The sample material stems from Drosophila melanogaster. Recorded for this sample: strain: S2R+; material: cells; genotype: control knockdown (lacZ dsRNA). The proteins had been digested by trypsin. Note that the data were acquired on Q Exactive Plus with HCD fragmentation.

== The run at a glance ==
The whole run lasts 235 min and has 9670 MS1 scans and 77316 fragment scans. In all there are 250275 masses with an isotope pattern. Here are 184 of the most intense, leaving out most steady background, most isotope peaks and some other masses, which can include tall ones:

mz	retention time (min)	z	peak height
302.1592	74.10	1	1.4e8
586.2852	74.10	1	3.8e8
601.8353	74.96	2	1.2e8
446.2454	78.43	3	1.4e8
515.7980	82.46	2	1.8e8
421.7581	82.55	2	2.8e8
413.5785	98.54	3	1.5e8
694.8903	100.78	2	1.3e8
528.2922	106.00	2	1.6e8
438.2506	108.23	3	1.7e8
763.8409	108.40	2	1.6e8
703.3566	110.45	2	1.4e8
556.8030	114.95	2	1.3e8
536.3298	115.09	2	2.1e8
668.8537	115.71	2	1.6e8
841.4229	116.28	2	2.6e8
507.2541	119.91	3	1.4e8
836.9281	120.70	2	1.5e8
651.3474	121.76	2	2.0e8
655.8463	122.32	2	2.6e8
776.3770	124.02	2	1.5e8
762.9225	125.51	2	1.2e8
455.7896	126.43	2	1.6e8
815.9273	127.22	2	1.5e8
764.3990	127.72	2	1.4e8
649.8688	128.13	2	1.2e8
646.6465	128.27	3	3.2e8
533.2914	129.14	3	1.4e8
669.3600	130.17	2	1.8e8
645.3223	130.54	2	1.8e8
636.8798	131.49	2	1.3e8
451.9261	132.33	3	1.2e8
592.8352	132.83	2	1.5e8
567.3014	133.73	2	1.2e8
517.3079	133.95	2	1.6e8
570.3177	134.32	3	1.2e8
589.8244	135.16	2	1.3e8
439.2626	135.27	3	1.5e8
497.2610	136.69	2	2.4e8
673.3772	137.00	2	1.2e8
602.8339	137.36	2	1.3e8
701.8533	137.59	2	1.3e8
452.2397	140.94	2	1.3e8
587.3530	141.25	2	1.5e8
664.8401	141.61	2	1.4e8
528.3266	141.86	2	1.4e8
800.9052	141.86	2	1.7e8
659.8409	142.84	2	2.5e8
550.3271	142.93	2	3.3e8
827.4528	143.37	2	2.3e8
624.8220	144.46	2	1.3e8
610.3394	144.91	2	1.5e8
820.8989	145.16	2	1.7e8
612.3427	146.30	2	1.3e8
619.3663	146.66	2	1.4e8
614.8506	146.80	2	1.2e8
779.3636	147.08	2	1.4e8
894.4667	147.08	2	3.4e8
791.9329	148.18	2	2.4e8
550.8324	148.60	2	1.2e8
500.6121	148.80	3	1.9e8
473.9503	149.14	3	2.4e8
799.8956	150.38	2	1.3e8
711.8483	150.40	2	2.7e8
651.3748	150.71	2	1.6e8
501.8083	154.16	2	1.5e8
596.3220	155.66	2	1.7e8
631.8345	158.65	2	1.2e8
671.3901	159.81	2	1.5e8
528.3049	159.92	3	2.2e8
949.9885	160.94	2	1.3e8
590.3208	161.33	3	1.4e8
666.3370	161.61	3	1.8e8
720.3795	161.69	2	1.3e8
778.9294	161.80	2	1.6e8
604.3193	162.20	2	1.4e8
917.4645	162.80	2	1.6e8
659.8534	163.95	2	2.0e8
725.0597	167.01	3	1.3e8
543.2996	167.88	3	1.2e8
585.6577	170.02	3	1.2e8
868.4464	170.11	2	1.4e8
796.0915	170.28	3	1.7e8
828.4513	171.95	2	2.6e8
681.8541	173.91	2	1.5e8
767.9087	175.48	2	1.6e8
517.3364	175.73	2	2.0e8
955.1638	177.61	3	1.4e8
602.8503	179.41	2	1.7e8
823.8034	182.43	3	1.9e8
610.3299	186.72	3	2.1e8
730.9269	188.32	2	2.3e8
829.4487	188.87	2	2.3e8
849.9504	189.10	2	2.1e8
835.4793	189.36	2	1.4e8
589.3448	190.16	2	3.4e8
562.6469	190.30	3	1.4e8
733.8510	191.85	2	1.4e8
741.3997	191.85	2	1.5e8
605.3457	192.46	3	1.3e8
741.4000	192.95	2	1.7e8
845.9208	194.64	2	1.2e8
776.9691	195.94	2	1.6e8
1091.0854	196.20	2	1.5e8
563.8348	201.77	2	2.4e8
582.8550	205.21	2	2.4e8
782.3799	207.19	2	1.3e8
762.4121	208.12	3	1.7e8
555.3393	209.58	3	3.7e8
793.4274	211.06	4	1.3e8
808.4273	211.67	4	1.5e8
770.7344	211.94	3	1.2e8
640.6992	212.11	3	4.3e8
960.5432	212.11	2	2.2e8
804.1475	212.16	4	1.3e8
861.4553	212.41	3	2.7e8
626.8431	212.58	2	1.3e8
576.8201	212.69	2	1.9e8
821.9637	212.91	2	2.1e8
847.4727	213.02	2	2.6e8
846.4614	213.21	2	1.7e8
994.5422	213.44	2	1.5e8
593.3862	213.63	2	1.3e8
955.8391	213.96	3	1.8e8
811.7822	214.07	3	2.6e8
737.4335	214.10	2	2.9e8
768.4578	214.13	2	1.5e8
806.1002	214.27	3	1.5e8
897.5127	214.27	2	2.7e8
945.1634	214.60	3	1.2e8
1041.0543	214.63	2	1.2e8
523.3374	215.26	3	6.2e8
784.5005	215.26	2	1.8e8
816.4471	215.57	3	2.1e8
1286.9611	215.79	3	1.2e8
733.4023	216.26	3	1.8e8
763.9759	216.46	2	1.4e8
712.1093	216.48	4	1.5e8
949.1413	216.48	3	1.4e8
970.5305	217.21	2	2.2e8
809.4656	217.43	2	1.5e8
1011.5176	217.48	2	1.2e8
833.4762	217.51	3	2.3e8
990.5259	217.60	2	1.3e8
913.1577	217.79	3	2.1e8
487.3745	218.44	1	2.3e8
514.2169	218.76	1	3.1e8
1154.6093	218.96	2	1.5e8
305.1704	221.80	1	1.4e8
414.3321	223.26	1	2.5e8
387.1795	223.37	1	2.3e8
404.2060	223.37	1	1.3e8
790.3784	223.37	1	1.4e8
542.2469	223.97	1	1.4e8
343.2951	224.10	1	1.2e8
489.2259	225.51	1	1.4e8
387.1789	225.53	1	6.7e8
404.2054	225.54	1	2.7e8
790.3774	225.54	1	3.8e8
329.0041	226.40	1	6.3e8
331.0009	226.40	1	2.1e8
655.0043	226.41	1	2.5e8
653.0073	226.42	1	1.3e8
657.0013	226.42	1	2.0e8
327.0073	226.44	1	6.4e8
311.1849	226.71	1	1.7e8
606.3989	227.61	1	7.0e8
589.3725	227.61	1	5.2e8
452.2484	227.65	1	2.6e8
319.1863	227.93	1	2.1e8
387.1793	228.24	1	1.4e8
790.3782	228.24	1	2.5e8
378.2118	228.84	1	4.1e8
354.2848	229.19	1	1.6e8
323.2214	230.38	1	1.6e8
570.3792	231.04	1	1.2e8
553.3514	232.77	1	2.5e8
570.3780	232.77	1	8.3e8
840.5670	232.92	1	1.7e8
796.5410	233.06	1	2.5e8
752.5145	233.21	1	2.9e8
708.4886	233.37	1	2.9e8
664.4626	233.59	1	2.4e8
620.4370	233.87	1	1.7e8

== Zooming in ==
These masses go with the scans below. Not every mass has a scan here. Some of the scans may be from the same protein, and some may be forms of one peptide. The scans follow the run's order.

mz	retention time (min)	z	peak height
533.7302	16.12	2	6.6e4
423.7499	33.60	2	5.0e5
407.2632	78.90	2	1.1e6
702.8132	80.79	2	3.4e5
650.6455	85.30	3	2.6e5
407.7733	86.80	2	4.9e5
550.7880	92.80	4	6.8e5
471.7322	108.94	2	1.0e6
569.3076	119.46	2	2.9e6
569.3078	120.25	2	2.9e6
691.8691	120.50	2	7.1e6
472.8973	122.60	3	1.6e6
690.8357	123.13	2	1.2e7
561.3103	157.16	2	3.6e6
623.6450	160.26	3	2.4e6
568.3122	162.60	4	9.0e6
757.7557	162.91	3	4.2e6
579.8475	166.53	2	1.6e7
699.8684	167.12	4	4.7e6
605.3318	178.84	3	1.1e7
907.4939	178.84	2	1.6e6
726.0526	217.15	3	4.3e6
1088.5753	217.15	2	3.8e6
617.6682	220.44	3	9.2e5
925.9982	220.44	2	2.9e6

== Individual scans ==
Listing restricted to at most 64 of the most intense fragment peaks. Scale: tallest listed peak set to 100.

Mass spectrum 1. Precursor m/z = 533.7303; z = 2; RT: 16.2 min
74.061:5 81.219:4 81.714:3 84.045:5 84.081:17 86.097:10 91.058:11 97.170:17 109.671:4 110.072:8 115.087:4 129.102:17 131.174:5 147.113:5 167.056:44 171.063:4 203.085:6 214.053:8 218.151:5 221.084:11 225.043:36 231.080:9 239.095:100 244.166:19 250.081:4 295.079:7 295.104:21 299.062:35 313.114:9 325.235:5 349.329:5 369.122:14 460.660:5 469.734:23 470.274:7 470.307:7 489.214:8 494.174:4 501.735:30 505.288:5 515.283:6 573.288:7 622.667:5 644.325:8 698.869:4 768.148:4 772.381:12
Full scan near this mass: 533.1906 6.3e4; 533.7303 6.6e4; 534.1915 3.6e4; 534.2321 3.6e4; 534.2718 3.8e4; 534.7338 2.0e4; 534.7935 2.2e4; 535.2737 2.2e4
Peak labels:
  147.113 y1
  244.166 y2
  573.288 y5
  644.325 y6
  772.381 y7
  295.079 b2
  494.174 b4
  129.102 y1-H2O
  231.080 b2-CH4SO
  501.735 precursor-CH4SO++
  84.045 immonium E-H2O
  84.081 immonium K-NH3
Rank 1: M[+15.9949]M[+15.9949]QAEEAPK, 0.90
Protein: P-type Ca(2+) transporter (SPoCk, M9PG15)

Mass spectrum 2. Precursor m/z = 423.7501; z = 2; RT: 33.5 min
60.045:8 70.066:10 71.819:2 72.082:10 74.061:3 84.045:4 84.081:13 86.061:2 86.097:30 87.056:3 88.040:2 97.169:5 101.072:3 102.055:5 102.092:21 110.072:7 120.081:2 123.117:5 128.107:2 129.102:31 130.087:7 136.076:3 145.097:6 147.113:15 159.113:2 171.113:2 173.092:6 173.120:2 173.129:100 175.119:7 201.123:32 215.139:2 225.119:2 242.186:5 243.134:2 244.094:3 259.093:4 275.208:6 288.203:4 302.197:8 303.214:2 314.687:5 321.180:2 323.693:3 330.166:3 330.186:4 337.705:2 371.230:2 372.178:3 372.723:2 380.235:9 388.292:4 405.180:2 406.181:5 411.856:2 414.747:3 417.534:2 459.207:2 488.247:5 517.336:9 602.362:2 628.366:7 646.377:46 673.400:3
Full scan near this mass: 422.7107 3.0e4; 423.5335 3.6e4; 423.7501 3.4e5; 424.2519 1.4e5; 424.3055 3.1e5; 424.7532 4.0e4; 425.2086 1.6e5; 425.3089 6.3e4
Peak labels:
  147.113 y1
  275.208 y2
  388.292 y3
  517.336 y4
  646.377 y5
  323.693 y5++
  380.235 y6++
  201.123 b2
  330.166 b3
  459.207 b4
  129.102 y1-H2O
  130.087 y1-NH3
  628.366 y5-H2O
  314.687 y5-H2O++
  371.230 y6-H2O++
  60.045 a1
  173.129 a2
  414.747 precursor-H2O++
  215.139 internal LE-CO
  242.186 internal LK
  243.134 internal LE
  259.093 internal EE
  372.178 internal LEE
  84.045 immonium E-H2O
  84.081 immonium K-NH3
  86.097 immonium L/I
  102.055 immonium E
Rank 1: SLEELKK, 0.98
Protein: P-type Ca(2+) transporter (SPoCk, M9PG15)

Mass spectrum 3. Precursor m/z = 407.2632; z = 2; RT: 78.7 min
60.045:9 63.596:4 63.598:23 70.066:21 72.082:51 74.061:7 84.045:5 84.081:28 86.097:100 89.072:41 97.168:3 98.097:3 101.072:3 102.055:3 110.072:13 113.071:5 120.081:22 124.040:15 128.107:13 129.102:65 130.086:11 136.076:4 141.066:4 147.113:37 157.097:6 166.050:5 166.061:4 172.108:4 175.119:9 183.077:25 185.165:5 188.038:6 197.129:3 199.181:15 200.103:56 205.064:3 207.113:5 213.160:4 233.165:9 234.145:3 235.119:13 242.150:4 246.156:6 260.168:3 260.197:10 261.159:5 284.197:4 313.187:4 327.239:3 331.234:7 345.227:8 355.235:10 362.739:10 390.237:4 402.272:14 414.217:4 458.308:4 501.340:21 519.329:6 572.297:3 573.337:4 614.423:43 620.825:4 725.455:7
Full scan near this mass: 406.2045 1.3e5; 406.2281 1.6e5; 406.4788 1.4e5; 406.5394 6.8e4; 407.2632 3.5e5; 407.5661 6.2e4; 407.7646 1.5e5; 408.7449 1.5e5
Peak labels:
  147.113 y1
  260.197 y2
  331.234 y3
  402.272 y4
  501.340 y5
  614.423 y6
  200.103 b2
  313.187 b3
  129.102 y1-H2O
  130.086 y1-NH3
  725.455 y7-NH3
  183.077 b2-NH3
  172.108 a2
  185.165 internal IV-CO
  213.160 internal IV
  242.150 internal QI
  284.197 internal IVA
  355.235 internal IVAA
  72.082 immonium V
  84.045 immonium Q-NH3
  84.081 immonium K-NH3
  86.097 immonium L/I
  101.072 immonium Q
Rank 1: AQIVAALK, 0.99
Protein: Receptor mediated endocytosis 8, isoform A (Rme-8, A1Z7S0)

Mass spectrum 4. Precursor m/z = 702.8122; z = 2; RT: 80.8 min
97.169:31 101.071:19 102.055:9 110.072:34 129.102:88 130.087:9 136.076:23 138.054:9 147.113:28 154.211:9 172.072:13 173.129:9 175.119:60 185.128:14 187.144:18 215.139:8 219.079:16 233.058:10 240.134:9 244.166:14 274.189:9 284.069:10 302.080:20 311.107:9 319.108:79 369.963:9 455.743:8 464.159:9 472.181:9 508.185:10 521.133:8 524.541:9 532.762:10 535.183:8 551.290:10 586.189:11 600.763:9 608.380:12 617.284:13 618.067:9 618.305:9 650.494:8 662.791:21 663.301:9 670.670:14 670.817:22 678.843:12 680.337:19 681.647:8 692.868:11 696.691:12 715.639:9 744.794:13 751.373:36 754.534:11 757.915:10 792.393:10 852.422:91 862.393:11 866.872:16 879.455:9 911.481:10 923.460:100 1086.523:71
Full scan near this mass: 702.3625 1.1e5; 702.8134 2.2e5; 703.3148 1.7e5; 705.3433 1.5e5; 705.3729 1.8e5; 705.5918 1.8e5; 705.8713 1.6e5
Peak labels:
  175.119 y1
  274.189 y2
  551.290 y4
  680.337 y5
  751.373 y6
  852.422 y7
  923.460 y8
  1086.523 y9
  617.284 y10++
  172.072 b2
  319.108 b3
  302.080 b3-NH3
  464.159 b4-H2O
  670.817 precursor-CH4SO++
  311.107 internal M[+15.9949]Y
  102.055 immonium E
  136.076 immonium Y
Rank 1: NGM[+15.9949]YATAENYVR, 0.99
Protein: P-type Ca(2+) transporter (SPoCk, M9PG15)

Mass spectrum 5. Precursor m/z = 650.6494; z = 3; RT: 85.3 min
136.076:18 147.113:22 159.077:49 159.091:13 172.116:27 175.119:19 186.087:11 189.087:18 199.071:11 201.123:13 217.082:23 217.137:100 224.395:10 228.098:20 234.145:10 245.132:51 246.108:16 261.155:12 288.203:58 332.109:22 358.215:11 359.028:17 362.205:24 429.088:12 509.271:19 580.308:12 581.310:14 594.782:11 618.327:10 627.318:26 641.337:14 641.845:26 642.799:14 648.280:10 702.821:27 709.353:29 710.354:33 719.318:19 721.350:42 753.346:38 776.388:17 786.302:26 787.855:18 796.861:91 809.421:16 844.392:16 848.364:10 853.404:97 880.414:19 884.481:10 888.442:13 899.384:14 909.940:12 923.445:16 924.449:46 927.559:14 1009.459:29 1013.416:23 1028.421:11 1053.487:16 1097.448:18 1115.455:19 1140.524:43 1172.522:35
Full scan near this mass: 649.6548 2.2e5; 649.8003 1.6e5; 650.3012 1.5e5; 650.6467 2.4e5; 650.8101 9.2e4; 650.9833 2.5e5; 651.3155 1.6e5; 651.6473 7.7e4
Peak labels:
  175.119 y1
  618.327 y6
  776.388 y8
  594.782 y12++
  702.821 y14++
  753.346 y15++
  796.861 y16++
  853.404 y17++
  909.940 y18++
  245.132 b2
  358.215 b3
  787.855 y16-H2O++
  844.392 y17-H2O++
  217.137 a2
  228.098 internal SAS-H2O
  246.108 internal SAS
Rank 1: MLLSTSESSTHSASEVAGR, 0.90
Protein: P-type Ca(2+) transporter (SPoCk, M9PG15)
Another precursor seems to contribute: KYEFNESDLR (2+), giving y2 288.203, y7 880.414, y8 1009.459, b8 1013.416, y9 1172.522

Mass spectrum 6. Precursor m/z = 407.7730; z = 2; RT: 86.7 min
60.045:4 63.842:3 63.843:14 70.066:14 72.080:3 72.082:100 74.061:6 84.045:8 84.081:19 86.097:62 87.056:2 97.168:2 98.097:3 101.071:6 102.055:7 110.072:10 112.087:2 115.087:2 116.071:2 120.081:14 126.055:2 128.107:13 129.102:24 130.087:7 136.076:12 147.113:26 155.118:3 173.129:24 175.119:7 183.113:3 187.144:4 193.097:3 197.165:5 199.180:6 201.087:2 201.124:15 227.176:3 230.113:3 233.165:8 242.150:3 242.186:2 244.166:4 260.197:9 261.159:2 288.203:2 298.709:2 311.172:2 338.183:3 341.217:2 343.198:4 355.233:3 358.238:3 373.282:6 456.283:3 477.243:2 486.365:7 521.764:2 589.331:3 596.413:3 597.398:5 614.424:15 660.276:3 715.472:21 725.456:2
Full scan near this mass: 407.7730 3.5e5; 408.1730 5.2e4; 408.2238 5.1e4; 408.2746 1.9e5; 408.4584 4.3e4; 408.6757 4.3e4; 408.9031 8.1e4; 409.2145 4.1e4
Peak labels:
  147.113 y1
  260.197 y2
  373.282 y3
  486.365 y4
  614.424 y5
  715.472 y6
  358.238 y6++
  201.124 b2
  129.102 y1-H2O
  130.087 y1-NH3
  242.186 y2-H2O
  597.398 y5-NH3
  183.113 b2-H2O
  311.172 b3-H2O
  173.129 a2
  199.180 internal IL-CO
  227.176 internal IL
  230.113 internal TQ
  242.150 internal QI
  343.198 internal TQI
  355.233 internal QIL
  456.283 internal TQIL
  72.082 immonium V
  74.061 immonium T
  84.045 immonium Q-NH3
  84.081 immonium K-NH3
  86.097 immonium L/I
  101.071 immonium Q
Rank 1: VTQILLK, 0.95
Protein: Receptor mediated endocytosis 8, isoform A (Rme-8, A1Z7S0)

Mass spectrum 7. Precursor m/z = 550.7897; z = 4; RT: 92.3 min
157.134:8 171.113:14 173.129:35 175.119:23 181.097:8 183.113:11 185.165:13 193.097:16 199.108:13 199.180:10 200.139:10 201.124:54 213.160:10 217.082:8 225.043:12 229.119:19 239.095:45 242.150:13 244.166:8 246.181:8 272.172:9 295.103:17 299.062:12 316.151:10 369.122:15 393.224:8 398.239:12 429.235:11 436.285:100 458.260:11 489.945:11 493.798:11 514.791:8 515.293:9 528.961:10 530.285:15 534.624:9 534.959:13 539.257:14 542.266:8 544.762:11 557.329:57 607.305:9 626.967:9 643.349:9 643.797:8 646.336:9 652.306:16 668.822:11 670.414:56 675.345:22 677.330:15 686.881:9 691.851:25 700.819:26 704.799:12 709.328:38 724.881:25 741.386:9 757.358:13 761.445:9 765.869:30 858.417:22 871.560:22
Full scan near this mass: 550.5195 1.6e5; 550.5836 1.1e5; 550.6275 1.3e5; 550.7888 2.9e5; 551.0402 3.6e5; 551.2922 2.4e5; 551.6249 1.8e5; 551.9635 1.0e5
Peak labels:
  544.762 y9++
  652.306 y11++
  709.328 y12++
  765.869 y13++
  458.260 b4
  557.329 b5
  670.414 b6
  643.797 y11-NH3++
  677.330 y12-CH4SO++
  700.819 y12-NH3++
  757.358 y13-NH3++
  316.151 internal TDV
  429.235 internal ITDV
Rank 1: KITDVLLNNTNVKDHSNM[+15.9949]K, 0.90
Protein: P-type Ca(2+) transporter (SPoCk, M9PG15)

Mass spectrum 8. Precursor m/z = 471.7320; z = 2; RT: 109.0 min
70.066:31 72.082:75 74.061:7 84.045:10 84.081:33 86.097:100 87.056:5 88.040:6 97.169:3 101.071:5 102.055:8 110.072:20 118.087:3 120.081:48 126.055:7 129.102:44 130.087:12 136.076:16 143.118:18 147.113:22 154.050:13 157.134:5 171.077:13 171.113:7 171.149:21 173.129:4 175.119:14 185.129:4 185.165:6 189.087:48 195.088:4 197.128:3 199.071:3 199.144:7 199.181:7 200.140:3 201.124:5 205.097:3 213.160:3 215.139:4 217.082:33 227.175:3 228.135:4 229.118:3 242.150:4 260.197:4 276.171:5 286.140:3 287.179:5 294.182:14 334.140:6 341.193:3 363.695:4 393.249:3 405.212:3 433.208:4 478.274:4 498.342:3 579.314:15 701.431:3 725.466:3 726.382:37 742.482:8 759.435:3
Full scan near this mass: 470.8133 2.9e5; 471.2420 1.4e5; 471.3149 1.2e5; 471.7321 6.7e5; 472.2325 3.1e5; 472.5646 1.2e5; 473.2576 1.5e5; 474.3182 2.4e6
Peak labels:
  147.113 y1
  294.182 y2
  393.249 y3
  579.314 y5
  726.382 y6
  363.695 y6++
  217.082 b2
  129.102 y1-H2O
  130.087 y1-NH3
  276.171 y2-H2O
  199.071 b2-H2O
  189.087 a2
  286.140 internal GEV
  334.140 internal EFG
  433.208 internal FGEV
  72.082 immonium V
  84.045 immonium E-H2O
  84.081 immonium K-NH3
  102.055 immonium E
  120.081 immonium F
Rank 1: SEFGEVFK, 0.99
Protein: P-type Ca(2+) transporter (SPoCk, M9PG15)

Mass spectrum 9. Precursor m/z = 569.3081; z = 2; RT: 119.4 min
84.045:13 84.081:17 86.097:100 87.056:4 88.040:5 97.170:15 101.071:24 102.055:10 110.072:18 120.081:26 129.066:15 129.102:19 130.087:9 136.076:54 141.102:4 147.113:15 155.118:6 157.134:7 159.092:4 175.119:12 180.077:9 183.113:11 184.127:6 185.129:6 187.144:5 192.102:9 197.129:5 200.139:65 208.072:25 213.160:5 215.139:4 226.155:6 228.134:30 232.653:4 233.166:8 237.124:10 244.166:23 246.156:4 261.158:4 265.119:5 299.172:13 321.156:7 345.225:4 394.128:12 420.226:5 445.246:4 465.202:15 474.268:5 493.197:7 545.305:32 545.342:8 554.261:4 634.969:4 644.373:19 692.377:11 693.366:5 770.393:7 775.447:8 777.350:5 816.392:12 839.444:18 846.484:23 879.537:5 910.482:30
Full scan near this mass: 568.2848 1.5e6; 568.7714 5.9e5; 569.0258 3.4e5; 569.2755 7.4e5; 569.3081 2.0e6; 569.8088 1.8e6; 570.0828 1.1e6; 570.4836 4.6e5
Peak labels:
  175.119 y1
  545.342 y5
  692.377 y6
  839.444 y7
  420.226 y7++
  910.482 y8
  228.134 b2
  299.172 b3
  775.447 y7-CH4SO
  846.484 y8-CH4SO
  87.056 a1
  200.139 a2
  86.097 immonium L/I
  120.081 immonium F
Rank 1: NIAFM[+15.9949]GTLVR, 0.98
Protein: P-type Ca(2+) transporter (SPoCk, M9PG15)

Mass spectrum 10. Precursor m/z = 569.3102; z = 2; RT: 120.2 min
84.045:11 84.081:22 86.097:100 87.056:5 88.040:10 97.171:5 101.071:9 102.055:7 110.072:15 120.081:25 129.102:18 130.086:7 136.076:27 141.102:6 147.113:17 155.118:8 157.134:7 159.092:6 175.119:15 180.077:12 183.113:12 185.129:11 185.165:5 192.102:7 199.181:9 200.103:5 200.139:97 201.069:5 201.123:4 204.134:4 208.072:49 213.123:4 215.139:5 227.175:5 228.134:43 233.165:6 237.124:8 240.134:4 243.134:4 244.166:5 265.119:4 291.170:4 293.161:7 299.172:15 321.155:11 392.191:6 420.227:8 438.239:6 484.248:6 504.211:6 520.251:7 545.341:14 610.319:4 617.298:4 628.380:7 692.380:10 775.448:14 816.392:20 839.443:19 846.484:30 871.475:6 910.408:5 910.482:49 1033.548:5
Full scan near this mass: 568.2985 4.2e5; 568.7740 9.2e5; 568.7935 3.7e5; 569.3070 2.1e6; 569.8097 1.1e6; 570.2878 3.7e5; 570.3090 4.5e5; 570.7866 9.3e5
Same precursor as scan 9. The peaks in common include that scan's b2, b3, y1, y5, y6, y7, y7++ and y8.
Peak labels:
  175.119 y1
  545.341 y5
  692.380 y6
  839.443 y7
  420.227 y7++
  910.482 y8
  228.134 b2
  299.172 b3
  628.380 y6-CH4SO
  775.448 y7-CH4SO
  846.484 y8-CH4SO
  87.056 a1
  200.139 a2
  157.134 internal IA-CO
  185.129 internal IA
  215.139 internal TL
  86.097 immonium L/I
  120.081 immonium F
Rank 1: NIAFM[+15.9949]GTLVR, 0.98
Protein: P-type Ca(2+) transporter (SPoCk, M9PG15)

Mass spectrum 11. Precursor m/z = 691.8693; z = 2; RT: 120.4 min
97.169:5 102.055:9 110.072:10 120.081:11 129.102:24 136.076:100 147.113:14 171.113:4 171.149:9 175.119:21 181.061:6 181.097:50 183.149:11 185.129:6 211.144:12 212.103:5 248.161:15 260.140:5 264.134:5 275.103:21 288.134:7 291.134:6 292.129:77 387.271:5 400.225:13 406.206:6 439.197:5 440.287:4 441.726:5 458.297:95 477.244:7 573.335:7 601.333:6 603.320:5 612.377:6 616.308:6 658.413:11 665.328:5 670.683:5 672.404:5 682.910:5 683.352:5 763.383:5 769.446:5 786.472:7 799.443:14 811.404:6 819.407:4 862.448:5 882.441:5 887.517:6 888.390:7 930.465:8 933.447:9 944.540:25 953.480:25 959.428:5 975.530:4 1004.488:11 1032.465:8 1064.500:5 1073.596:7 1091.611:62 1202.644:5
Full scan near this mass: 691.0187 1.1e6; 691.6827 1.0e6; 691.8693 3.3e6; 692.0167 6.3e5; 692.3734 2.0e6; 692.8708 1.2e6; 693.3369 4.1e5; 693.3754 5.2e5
Peak labels:
  147.113 y1
  248.161 y2
  458.297 y4
  658.413 y6
  786.472 y7
  887.517 y8
  944.540 y9
  1091.611 y10
  292.129 b2
  439.197 b3
  129.102 y1-H2O
  440.287 y4-H2O
  769.446 y7-NH3
  1073.596 y10-H2O
  1202.644 y11-NH3
  601.333 y11-H2O++
  275.103 b2-NH3
  1004.488 b9-H2O
  264.134 a2
  683.352 precursor-NH3++
  183.149 internal PL-CO
  211.144 internal PL
  120.081 immonium F
  136.076 immonium Y
Rank 1: YQFGTQTVPLTK, 0.99
Protein: P-type Ca(2+) transporter (SPoCk, M9PG15)

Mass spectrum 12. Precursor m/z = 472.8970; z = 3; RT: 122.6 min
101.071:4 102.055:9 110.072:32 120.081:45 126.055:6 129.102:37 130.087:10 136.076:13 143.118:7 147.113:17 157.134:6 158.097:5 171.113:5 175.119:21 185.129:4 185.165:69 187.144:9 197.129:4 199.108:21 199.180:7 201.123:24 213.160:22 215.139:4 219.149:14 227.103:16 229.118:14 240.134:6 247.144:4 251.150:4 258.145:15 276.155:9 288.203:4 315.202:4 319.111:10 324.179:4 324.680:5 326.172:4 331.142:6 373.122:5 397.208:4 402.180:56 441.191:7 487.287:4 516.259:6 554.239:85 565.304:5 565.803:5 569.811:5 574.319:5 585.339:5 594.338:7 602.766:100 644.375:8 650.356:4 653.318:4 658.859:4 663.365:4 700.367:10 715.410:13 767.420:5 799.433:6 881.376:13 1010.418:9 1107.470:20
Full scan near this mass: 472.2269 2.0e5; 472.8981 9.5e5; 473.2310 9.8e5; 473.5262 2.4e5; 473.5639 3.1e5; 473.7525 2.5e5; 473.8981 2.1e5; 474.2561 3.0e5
Peak labels:
  175.119 y1
  288.203 y2
  516.259 y3
  653.318 y4
  881.376 y5
  441.191 y5++
  1010.418 y6
  1107.470 y7
  554.239 y7++
  602.766 y8++
  402.180 y8+++
  213.160 b2
  185.165 a2
  197.129 internal VP
  199.108 internal PE-CO
  227.103 internal PE
  102.055 immonium E
  110.072 immonium H
Rank 1: LVPPEC[+125.0477]HC[+125.0477]LR, 0.99
Protein: P-type Ca(2+) transporter (SPoCk, M9PG15)

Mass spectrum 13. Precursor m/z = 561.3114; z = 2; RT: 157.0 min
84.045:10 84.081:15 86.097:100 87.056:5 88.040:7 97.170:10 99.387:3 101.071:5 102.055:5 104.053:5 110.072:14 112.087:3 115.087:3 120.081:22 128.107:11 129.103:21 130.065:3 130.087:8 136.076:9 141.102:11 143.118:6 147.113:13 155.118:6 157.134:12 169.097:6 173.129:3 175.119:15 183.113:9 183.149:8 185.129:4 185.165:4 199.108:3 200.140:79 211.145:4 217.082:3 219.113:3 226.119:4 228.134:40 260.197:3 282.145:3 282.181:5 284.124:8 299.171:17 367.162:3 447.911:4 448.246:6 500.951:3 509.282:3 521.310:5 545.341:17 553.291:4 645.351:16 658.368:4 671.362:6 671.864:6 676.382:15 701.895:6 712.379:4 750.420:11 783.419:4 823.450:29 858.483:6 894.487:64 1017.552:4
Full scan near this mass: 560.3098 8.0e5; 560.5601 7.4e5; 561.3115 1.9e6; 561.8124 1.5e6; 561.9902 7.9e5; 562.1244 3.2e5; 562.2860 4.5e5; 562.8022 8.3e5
Compared with scan 9, the neutral mass is about 15.99 Da lighter. Recurring here: that scan's b2, b3, y1 and y5. Moved by the same mass: that scan's y6 to 676.382, y7 to 823.450, y8 to 894.487.
Peak labels:
  175.119 y1
  545.341 y5
  676.382 y6
  823.450 y7
  894.487 y8
  228.134 b2
  299.171 b3
  658.368 y6-H2O
  282.145 b3-NH3
  87.056 a1
  200.140 a2
  157.134 internal IA-CO
  185.129 internal IA
  219.113 internal AF
  86.097 immonium L/I
  104.053 immonium M
  112.087 immonium R-NH3
  120.081 immonium F
Rank 1: NIAFMGTLVR, 0.99
Protein: P-type Ca(2+) transporter (SPoCk, M9PG15)

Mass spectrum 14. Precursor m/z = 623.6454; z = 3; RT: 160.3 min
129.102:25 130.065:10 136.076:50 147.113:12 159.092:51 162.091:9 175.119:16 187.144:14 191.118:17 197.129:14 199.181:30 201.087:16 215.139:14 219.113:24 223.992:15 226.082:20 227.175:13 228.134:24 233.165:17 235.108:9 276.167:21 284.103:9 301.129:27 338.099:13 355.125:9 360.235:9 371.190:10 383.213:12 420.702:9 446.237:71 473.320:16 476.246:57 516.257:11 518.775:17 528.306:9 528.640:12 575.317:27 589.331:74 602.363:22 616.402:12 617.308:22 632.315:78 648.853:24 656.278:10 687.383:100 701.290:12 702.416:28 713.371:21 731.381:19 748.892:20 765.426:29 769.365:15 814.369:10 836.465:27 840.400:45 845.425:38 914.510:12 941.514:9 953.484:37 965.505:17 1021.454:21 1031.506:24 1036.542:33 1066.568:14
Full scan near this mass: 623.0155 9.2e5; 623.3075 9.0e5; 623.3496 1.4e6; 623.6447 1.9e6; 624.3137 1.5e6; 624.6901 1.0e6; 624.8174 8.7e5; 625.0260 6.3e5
Peak labels:
  147.113 y1
  360.235 y3
  473.320 y4
  602.363 y5
  765.426 y6
  383.213 y6++
  836.465 y7
  965.505 y8
  1036.542 y9
  518.775 y9++
  575.317 y10++
  648.853 y11++
  713.371 y12++
  748.892 y13++
  129.102 y1-H2O
  226.082 b2-NH3
  355.125 b3-NH3
  701.290 b6-H2O
  814.369 b7-H2O
  617.308 precursor-H2O+++
  136.076 immonium Y
Rank 1: QNEAEFLAEAYEIGRK selected as M+1, 0.99
Protein: P-type Ca(2+) transporter (SPoCk, M9PG15)

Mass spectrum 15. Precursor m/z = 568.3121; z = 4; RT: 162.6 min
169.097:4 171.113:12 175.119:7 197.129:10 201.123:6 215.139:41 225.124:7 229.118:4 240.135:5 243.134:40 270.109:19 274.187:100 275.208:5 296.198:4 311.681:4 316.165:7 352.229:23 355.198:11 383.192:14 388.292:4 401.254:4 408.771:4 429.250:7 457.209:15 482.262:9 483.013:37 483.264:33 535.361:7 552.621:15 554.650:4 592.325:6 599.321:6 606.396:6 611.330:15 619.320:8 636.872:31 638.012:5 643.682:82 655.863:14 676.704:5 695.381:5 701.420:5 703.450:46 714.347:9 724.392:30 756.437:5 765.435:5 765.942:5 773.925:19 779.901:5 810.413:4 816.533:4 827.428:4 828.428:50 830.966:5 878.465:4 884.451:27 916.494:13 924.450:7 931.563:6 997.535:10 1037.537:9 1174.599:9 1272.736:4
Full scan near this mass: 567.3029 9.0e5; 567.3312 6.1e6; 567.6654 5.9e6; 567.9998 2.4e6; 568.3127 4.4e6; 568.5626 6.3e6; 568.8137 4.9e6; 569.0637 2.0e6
Peak labels:
  175.119 y1
  274.187 y2
  599.321 y11++
  655.863 y12++
  483.264 y13+++
  773.925 y14++
  592.325 y16+++
  916.494 y17++
  611.330 y17+++
  643.682 y18+++
  483.013 y18++++
  676.704 y19+++
  243.134 b2
  724.392 b7
  225.124 b2-H2O
  215.139 a2
  169.097 internal PA
  197.129 internal VP
  201.123 internal DI-CO
  229.118 internal DI
  270.109 internal PGD
  383.192 internal PGDI
  482.262 internal PGDIV
  619.320 internal PGDIVH
Rank 1: ELVPGDIVHLNVGDRVPADVR, 0.99
Protein: P-type Ca(2+) transporter (SPoCk, M9PG15)
Another precursor seems to contribute: GIEKPPFDLPAFIKK (3+), giving b2 171.113, y2 275.208, y3 388.292, y4 535.361, y5 606.396, y6 703.450, y7 816.533, b8 884.451, y8 931.563, b9 997.535, y11 1272.736

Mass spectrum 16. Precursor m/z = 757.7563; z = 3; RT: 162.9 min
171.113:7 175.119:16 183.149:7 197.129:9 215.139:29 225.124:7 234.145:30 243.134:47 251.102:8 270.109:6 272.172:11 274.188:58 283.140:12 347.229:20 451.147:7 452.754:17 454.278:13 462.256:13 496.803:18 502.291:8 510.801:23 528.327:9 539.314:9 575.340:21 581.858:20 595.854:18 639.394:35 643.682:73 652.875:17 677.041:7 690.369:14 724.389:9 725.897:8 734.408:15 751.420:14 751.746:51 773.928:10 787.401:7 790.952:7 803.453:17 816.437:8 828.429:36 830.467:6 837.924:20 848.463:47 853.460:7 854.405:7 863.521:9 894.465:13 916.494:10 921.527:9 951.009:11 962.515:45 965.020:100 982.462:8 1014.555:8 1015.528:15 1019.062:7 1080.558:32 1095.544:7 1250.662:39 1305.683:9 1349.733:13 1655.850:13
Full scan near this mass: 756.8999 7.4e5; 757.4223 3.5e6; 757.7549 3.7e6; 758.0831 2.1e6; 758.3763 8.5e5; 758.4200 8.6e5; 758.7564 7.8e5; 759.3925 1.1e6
Peak labels:
  175.119 y1
  274.188 y2
  773.928 y14++
  830.467 y15++
  916.494 y17++
  965.020 y18++
  643.682 y18+++
  1014.555 y19++
  243.134 b2
  724.389 b7
  225.124 b2-H2O
  848.463 b16-H2O++
  215.139 a2
  751.746 precursor-NH3+++
  270.109 internal PGD
Rank 1: ELVPGDIVHLNVGDRVPADVR selected as M+1, 0.85
Protein: P-type Ca(2+) transporter (SPoCk, M9PG15)

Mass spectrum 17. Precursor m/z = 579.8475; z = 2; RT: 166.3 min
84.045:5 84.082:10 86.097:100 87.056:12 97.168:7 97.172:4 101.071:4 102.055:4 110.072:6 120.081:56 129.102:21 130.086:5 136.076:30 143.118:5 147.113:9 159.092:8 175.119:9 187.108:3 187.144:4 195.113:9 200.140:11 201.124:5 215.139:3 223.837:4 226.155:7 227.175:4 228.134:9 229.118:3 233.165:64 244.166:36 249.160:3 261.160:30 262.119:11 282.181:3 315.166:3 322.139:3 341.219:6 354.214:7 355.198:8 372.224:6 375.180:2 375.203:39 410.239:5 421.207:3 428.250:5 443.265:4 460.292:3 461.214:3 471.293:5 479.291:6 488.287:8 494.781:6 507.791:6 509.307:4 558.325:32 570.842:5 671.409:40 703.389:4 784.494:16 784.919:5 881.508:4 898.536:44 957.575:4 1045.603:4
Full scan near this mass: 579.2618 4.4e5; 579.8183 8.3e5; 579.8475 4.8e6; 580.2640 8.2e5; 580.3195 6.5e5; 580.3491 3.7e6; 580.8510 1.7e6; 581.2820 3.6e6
Peak labels:
  147.113 y1
  244.166 y2
  372.224 y3
  471.293 y4
  558.325 y5
  671.409 y6
  784.494 y7
  898.536 y8
  1045.603 y9
  261.160 b2
  375.203 b3
  488.287 b4
  129.102 y1-H2O
  130.086 y1-NH3
  226.155 y2-H2O
  354.214 y3-H2O
  355.198 y3-NH3
  881.508 y8-NH3
  233.165 a2
  460.292 a4
  570.842 precursor-H2O++
  187.108 internal SV
  200.140 internal NL-CO
  201.124 internal LS
  227.175 internal LL
  228.134 internal NL
  262.119 internal FN
  315.166 internal SVQ
  341.219 internal NLL
  428.250 internal NLLS
  84.045 immonium Q-NH3
  84.082 immonium K-NH3
  86.097 immonium L/I
  87.056 immonium N
  101.071 immonium Q
  120.081 immonium F
Rank 1: LFNLLSVQPK, 0.99
Protein: Receptor mediated endocytosis 8, isoform A (Rme-8, A1Z7S0)

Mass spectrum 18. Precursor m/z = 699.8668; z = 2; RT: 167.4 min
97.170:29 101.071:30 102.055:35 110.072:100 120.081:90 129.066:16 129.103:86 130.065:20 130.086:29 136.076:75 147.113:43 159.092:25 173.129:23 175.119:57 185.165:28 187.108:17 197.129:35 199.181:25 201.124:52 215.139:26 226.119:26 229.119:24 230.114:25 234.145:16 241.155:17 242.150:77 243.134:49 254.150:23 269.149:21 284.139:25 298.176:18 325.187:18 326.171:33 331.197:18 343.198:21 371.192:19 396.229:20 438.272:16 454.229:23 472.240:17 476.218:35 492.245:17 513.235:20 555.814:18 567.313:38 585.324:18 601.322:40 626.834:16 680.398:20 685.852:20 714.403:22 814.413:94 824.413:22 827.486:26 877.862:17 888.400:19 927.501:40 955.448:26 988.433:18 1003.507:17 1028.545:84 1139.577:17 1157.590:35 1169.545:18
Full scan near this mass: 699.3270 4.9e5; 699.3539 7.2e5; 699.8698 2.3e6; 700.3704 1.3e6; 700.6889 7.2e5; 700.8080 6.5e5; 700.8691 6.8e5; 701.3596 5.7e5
Peak labels:
  147.113 y1
  476.218 y3
  814.413 y6
  927.501 y7
  1028.545 y8
  1157.590 y9
  129.066 b2
  242.150 b3
  371.192 b4
  472.240 b5
  585.324 b6
  129.103 y1-H2O
  130.086 y1-NH3
  1139.577 y9-H2O
  626.834 y10-H2O++
  454.229 b5-H2O
  567.313 b6-H2O
  680.398 b7-H2O
  101.071 a2
  343.198 a4
  102.055 immonium E
Rank 1: GALETLLPQC[+125.0477]TK, 0.99
Protein: P-type Ca(2+) transporter (SPoCk, M9PG15)

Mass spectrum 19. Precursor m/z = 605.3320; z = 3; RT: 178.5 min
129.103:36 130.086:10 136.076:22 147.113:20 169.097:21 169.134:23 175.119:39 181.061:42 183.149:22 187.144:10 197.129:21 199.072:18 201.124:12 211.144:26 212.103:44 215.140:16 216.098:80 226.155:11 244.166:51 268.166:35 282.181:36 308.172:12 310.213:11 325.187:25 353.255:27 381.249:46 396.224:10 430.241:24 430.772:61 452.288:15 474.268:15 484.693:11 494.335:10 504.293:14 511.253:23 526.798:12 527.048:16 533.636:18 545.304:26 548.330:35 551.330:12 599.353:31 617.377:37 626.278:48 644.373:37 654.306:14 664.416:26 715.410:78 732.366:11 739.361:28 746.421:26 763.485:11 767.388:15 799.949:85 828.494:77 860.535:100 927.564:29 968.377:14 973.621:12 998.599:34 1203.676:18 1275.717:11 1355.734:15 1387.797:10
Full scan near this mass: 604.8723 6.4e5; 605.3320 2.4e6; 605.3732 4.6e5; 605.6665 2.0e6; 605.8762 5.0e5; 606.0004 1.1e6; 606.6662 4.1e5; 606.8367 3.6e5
Peak labels:
  147.113 y1
  244.166 y2
  551.330 y5
  664.416 y6
  763.485 y7
  860.535 y8
  430.772 y8++
  973.621 y9
  1203.676 y11
  1387.797 y13
  799.949 y15++
  533.636 y15+++
  216.098 b2
  129.103 y1-H2O
  130.086 y1-NH3
  226.155 y2-H2O
  199.072 b2-NH3
  308.172 internal LGH
  310.213 internal IPV
  325.187 internal PNL
  396.224 internal PNLA
  504.293 internal PVLGH
  511.253 internal PNLAD
  617.377 internal PVLGHI
  626.278 internal PNLADD
Rank 1: SQPNLADDIPVLGHIPK, 0.99
Protein: Receptor mediated endocytosis 8, isoform A (Rme-8, A1Z7S0)

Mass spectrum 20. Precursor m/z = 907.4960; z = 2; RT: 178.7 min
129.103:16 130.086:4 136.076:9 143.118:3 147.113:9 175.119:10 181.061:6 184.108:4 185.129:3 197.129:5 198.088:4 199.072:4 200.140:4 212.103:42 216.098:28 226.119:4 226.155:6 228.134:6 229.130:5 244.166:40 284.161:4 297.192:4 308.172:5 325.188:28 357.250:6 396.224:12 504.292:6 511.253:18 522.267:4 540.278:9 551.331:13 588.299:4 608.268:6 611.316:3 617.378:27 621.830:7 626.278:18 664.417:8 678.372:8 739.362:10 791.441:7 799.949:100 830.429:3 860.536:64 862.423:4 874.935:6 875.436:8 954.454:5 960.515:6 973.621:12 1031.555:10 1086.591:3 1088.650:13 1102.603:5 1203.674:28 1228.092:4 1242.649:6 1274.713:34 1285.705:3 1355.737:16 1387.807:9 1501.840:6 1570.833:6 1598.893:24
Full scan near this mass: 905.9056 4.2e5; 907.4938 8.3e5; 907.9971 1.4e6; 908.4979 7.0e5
The same neutral mass as scan 19, at another charge and at about the same time. The peaks in common include that scan's y2, y5, y6, y8, y9, y11, y13 and y15++.
Peak labels:
  147.113 y1
  244.166 y2
  357.250 y3
  551.331 y5
  664.417 y6
  860.536 y8
  973.621 y9
  1088.650 y10
  1203.674 y11
  1274.713 y12
  1387.807 y13
  1501.840 y14
  1598.893 y15
  799.949 y15++
  216.098 b2
  540.278 b5
  611.316 b6
  954.454 b9
  1570.833 b15
  129.103 y1-H2O
  130.086 y1-NH3
  226.155 y2-H2O
  791.441 y15-NH3++
  198.088 b2-H2O
  199.072 b2-NH3
  522.267 b5-H2O
  184.108 internal PN-CO
  185.129 internal LA
  197.129 internal PV
  200.140 internal NL-CO
  212.103 internal PN
  226.119 internal QP
  228.134 internal NL
  308.172 internal LGH
  325.188 internal PNL
  396.224 internal PNLA
  504.292 internal PVLGH
  511.253 internal PNLAD
  617.378 internal PVLGHI
  626.278 internal PNLADD
Rank 1: SQPNLADDIPVLGHIPK, 0.99
Protein: Receptor mediated endocytosis 8, isoform A (Rme-8, A1Z7S0)

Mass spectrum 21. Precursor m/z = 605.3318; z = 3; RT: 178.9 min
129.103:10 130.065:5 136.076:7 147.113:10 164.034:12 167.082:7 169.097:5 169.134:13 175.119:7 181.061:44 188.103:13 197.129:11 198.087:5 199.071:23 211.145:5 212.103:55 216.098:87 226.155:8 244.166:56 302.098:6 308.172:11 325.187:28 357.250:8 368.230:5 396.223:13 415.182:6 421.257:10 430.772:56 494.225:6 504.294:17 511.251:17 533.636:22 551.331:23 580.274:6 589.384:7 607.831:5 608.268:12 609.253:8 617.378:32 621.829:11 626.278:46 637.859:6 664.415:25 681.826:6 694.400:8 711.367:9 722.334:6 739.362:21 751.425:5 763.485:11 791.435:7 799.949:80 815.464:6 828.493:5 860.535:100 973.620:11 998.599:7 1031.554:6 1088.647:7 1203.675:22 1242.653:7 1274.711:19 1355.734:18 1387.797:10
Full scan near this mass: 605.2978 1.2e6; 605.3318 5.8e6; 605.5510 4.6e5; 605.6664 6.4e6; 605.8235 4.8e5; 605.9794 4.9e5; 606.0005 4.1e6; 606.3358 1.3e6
The same precursor as scan 19 and at about the same time. Shared peaks include scan 19's y7, y8, y8++, y9, y11, y13, y15++ and y15+++.
Peak labels:
  147.113 y1
  244.166 y2
  357.250 y3
  551.331 y5
  664.415 y6
  763.485 y7
  860.535 y8
  430.772 y8++
  973.620 y9
  1088.647 y10
  1203.675 y11
  1274.711 y12
  637.859 y12++
  1387.797 y13
  694.400 y13++
  751.425 y14++
  799.949 y15++
  533.636 y15+++
  216.098 b2
  129.103 y1-H2O
  226.155 y2-H2O
  791.435 y15-NH3++
  198.087 b2-H2O
  199.071 b2-NH3
  188.103 a2
  169.134 internal PV-CO
  197.129 internal PV
  211.145 internal IP
  212.103 internal PN
  302.098 internal ADD
  308.172 internal LGH
  325.187 internal PNL
  396.223 internal PNLA
  415.182 internal LADD
  421.257 internal LGHI
  504.294 internal PVLGH
  511.251 internal PNLAD
  617.378 internal PVLGHI
  626.278 internal PNLADD
Rank 1: SQPNLADDIPVLGHIPK, 0.99
Protein: Receptor mediated endocytosis 8, isoform A (Rme-8, A1Z7S0)

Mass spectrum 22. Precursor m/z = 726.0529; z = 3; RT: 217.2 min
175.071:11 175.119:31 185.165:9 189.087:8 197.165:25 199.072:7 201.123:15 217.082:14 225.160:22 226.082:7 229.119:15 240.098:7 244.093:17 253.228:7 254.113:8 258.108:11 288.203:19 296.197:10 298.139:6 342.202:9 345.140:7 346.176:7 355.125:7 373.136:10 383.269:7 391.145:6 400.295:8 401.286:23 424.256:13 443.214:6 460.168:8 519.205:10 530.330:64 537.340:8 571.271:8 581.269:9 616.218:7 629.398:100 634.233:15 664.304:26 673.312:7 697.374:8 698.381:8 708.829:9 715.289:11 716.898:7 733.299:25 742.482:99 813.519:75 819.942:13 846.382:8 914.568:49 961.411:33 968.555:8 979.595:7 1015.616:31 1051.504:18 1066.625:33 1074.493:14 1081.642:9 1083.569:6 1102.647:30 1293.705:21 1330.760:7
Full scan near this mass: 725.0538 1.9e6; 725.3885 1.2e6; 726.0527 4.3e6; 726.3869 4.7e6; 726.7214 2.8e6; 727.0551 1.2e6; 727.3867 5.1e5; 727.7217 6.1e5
Peak labels:
  175.119 y1
  288.203 y2
  401.286 y3
  530.330 y4
  629.398 y5
  742.482 y6
  813.519 y7
  914.568 y8
  1015.616 y9
  1102.647 y10
  1330.760 y12
  175.071 b2
  391.145 b4
  519.205 b5
  634.233 b6
  733.299 b7
  846.382 b8
  961.411 b9
  1074.493 b10
  244.093 b3-H2O
  373.136 b4-H2O
  616.218 b6-H2O
  715.289 b7-H2O
  189.087 internal ST
  199.072 internal SE-H2O
  201.123 internal LS
  217.082 internal SE
  229.119 internal LD
  240.098 internal EQ-H2O
  258.108 internal EQ
  342.202 internal LDL
  345.140 internal SEQ
  443.214 internal DVLD
  460.168 internal SEQD
Rank 1: SSSEQDVLDLSTTALVELLR, 0.99
Protein: Receptor mediated endocytosis 8, isoform A (Rme-8, A1Z7S0)

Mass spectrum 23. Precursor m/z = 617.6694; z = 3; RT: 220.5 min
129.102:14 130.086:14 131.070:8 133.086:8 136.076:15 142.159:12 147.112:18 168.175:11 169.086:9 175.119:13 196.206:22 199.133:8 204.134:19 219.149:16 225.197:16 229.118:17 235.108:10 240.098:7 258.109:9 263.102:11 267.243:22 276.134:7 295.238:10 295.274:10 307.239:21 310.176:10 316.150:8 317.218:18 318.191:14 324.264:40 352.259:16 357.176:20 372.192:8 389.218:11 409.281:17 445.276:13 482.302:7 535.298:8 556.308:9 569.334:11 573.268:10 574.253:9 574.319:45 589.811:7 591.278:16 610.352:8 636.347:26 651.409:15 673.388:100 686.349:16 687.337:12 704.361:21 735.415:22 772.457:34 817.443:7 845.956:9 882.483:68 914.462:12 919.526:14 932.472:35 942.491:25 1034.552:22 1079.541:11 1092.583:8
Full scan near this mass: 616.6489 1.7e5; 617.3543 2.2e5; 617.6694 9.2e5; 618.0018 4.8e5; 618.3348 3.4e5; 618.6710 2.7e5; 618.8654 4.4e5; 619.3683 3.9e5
Peak labels:
  147.112 y1
  204.134 y2
  317.218 y3
  445.276 y4
  574.319 y5
  673.388 y6
  772.457 y7
  919.526 y8
  1034.552 y9
  276.134 b2
  389.218 b3
  591.278 b5
  704.361 b6
  817.443 b7
  932.472 b8
  1079.541 b9
  129.102 y1-H2O
  130.086 y1-NH3
  556.308 y5-H2O
  372.192 b3-NH3
  573.268 b5-H2O
  574.253 b5-NH3
  686.349 b6-H2O
  687.337 b6-NH3
  914.462 b8-H2O
  229.118 internal DL
  235.108 internal DF-CO
  240.098 internal EQ-H2O
  258.109 internal EQ
  263.102 internal DF
  316.150 internal LSD
  357.176 internal VEQ
Rank 1: QFLSDLLDFVVEQIGK, 0.99
Protein: Receptor mediated endocytosis 8, isoform A (Rme-8, A1Z7S0)

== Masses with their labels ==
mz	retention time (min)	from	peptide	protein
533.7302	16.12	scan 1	M[+15.9949]M[+15.9949]QAEEAPK	SPoCk
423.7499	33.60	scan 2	SLEELKK	SPoCk
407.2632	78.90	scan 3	AQIVAALK	Rme-8
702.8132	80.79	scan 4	NGM[+15.9949]YATAENYVR	SPoCk
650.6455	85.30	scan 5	MLLSTSESSTHSASEVAGR	SPoCk
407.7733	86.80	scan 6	VTQILLK	Rme-8
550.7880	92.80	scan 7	KITDVLLNNTNVKDHSNM[+15.9949]K	SPoCk
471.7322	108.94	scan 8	SEFGEVFK	SPoCk
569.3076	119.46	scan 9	NIAFM[+15.9949]GTLVR	SPoCk
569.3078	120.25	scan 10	NIAFM[+15.9949]GTLVR	SPoCk
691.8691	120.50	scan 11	YQFGTQTVPLTK	SPoCk
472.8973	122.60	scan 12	LVPPEC[+125.0477]HC[+125.0477]LR	SPoCk
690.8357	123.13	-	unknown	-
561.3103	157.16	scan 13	NIAFMGTLVR	SPoCk
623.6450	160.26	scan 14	QNEAEFLAEAYEIGRK selected as M+1	SPoCk
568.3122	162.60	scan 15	ELVPGDIVHLNVGDRVPADVR	SPoCk
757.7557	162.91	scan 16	ELVPGDIVHLNVGDRVPADVR selected as M+1	SPoCk
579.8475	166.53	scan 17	LFNLLSVQPK	Rme-8
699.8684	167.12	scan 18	GALETLLPQC[+125.0477]TK	SPoCk
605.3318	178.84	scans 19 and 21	SQPNLADDIPVLGHIPK	Rme-8
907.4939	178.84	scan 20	SQPNLADDIPVLGHIPK	Rme-8
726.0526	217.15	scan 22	SSSEQDVLDLSTTALVELLR	Rme-8
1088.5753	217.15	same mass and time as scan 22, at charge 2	SSSEQDVLDLSTTALVELLR	Rme-8
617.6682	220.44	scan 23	QFLSDLLDFVVEQIGK	Rme-8
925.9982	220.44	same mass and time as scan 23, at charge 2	QFLSDLLDFVVEQIGK	Rme-8

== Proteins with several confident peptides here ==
- Scans 1, 2, 4, 5, 7, 8, 9, 10, 11, 12, 13, 14, 15, 16 and 18: 12 peptides of P-type Ca(2+) transporter (SPoCk, M9PG15). These scans cover residues 104-122, 212-228, 239-259, 282-310, 325-341, 523-534 and 567-606 of its 1062 residues.
- Scans 3, 6, 17, 19, 20, 21, 22 and 23: 6 peptides of Receptor mediated endocytosis 8, isoform A (Rme-8, A1Z7S0). These scans cover residues 2168-2230, 2319-2326 and 2338-2344 of its 2408 residues.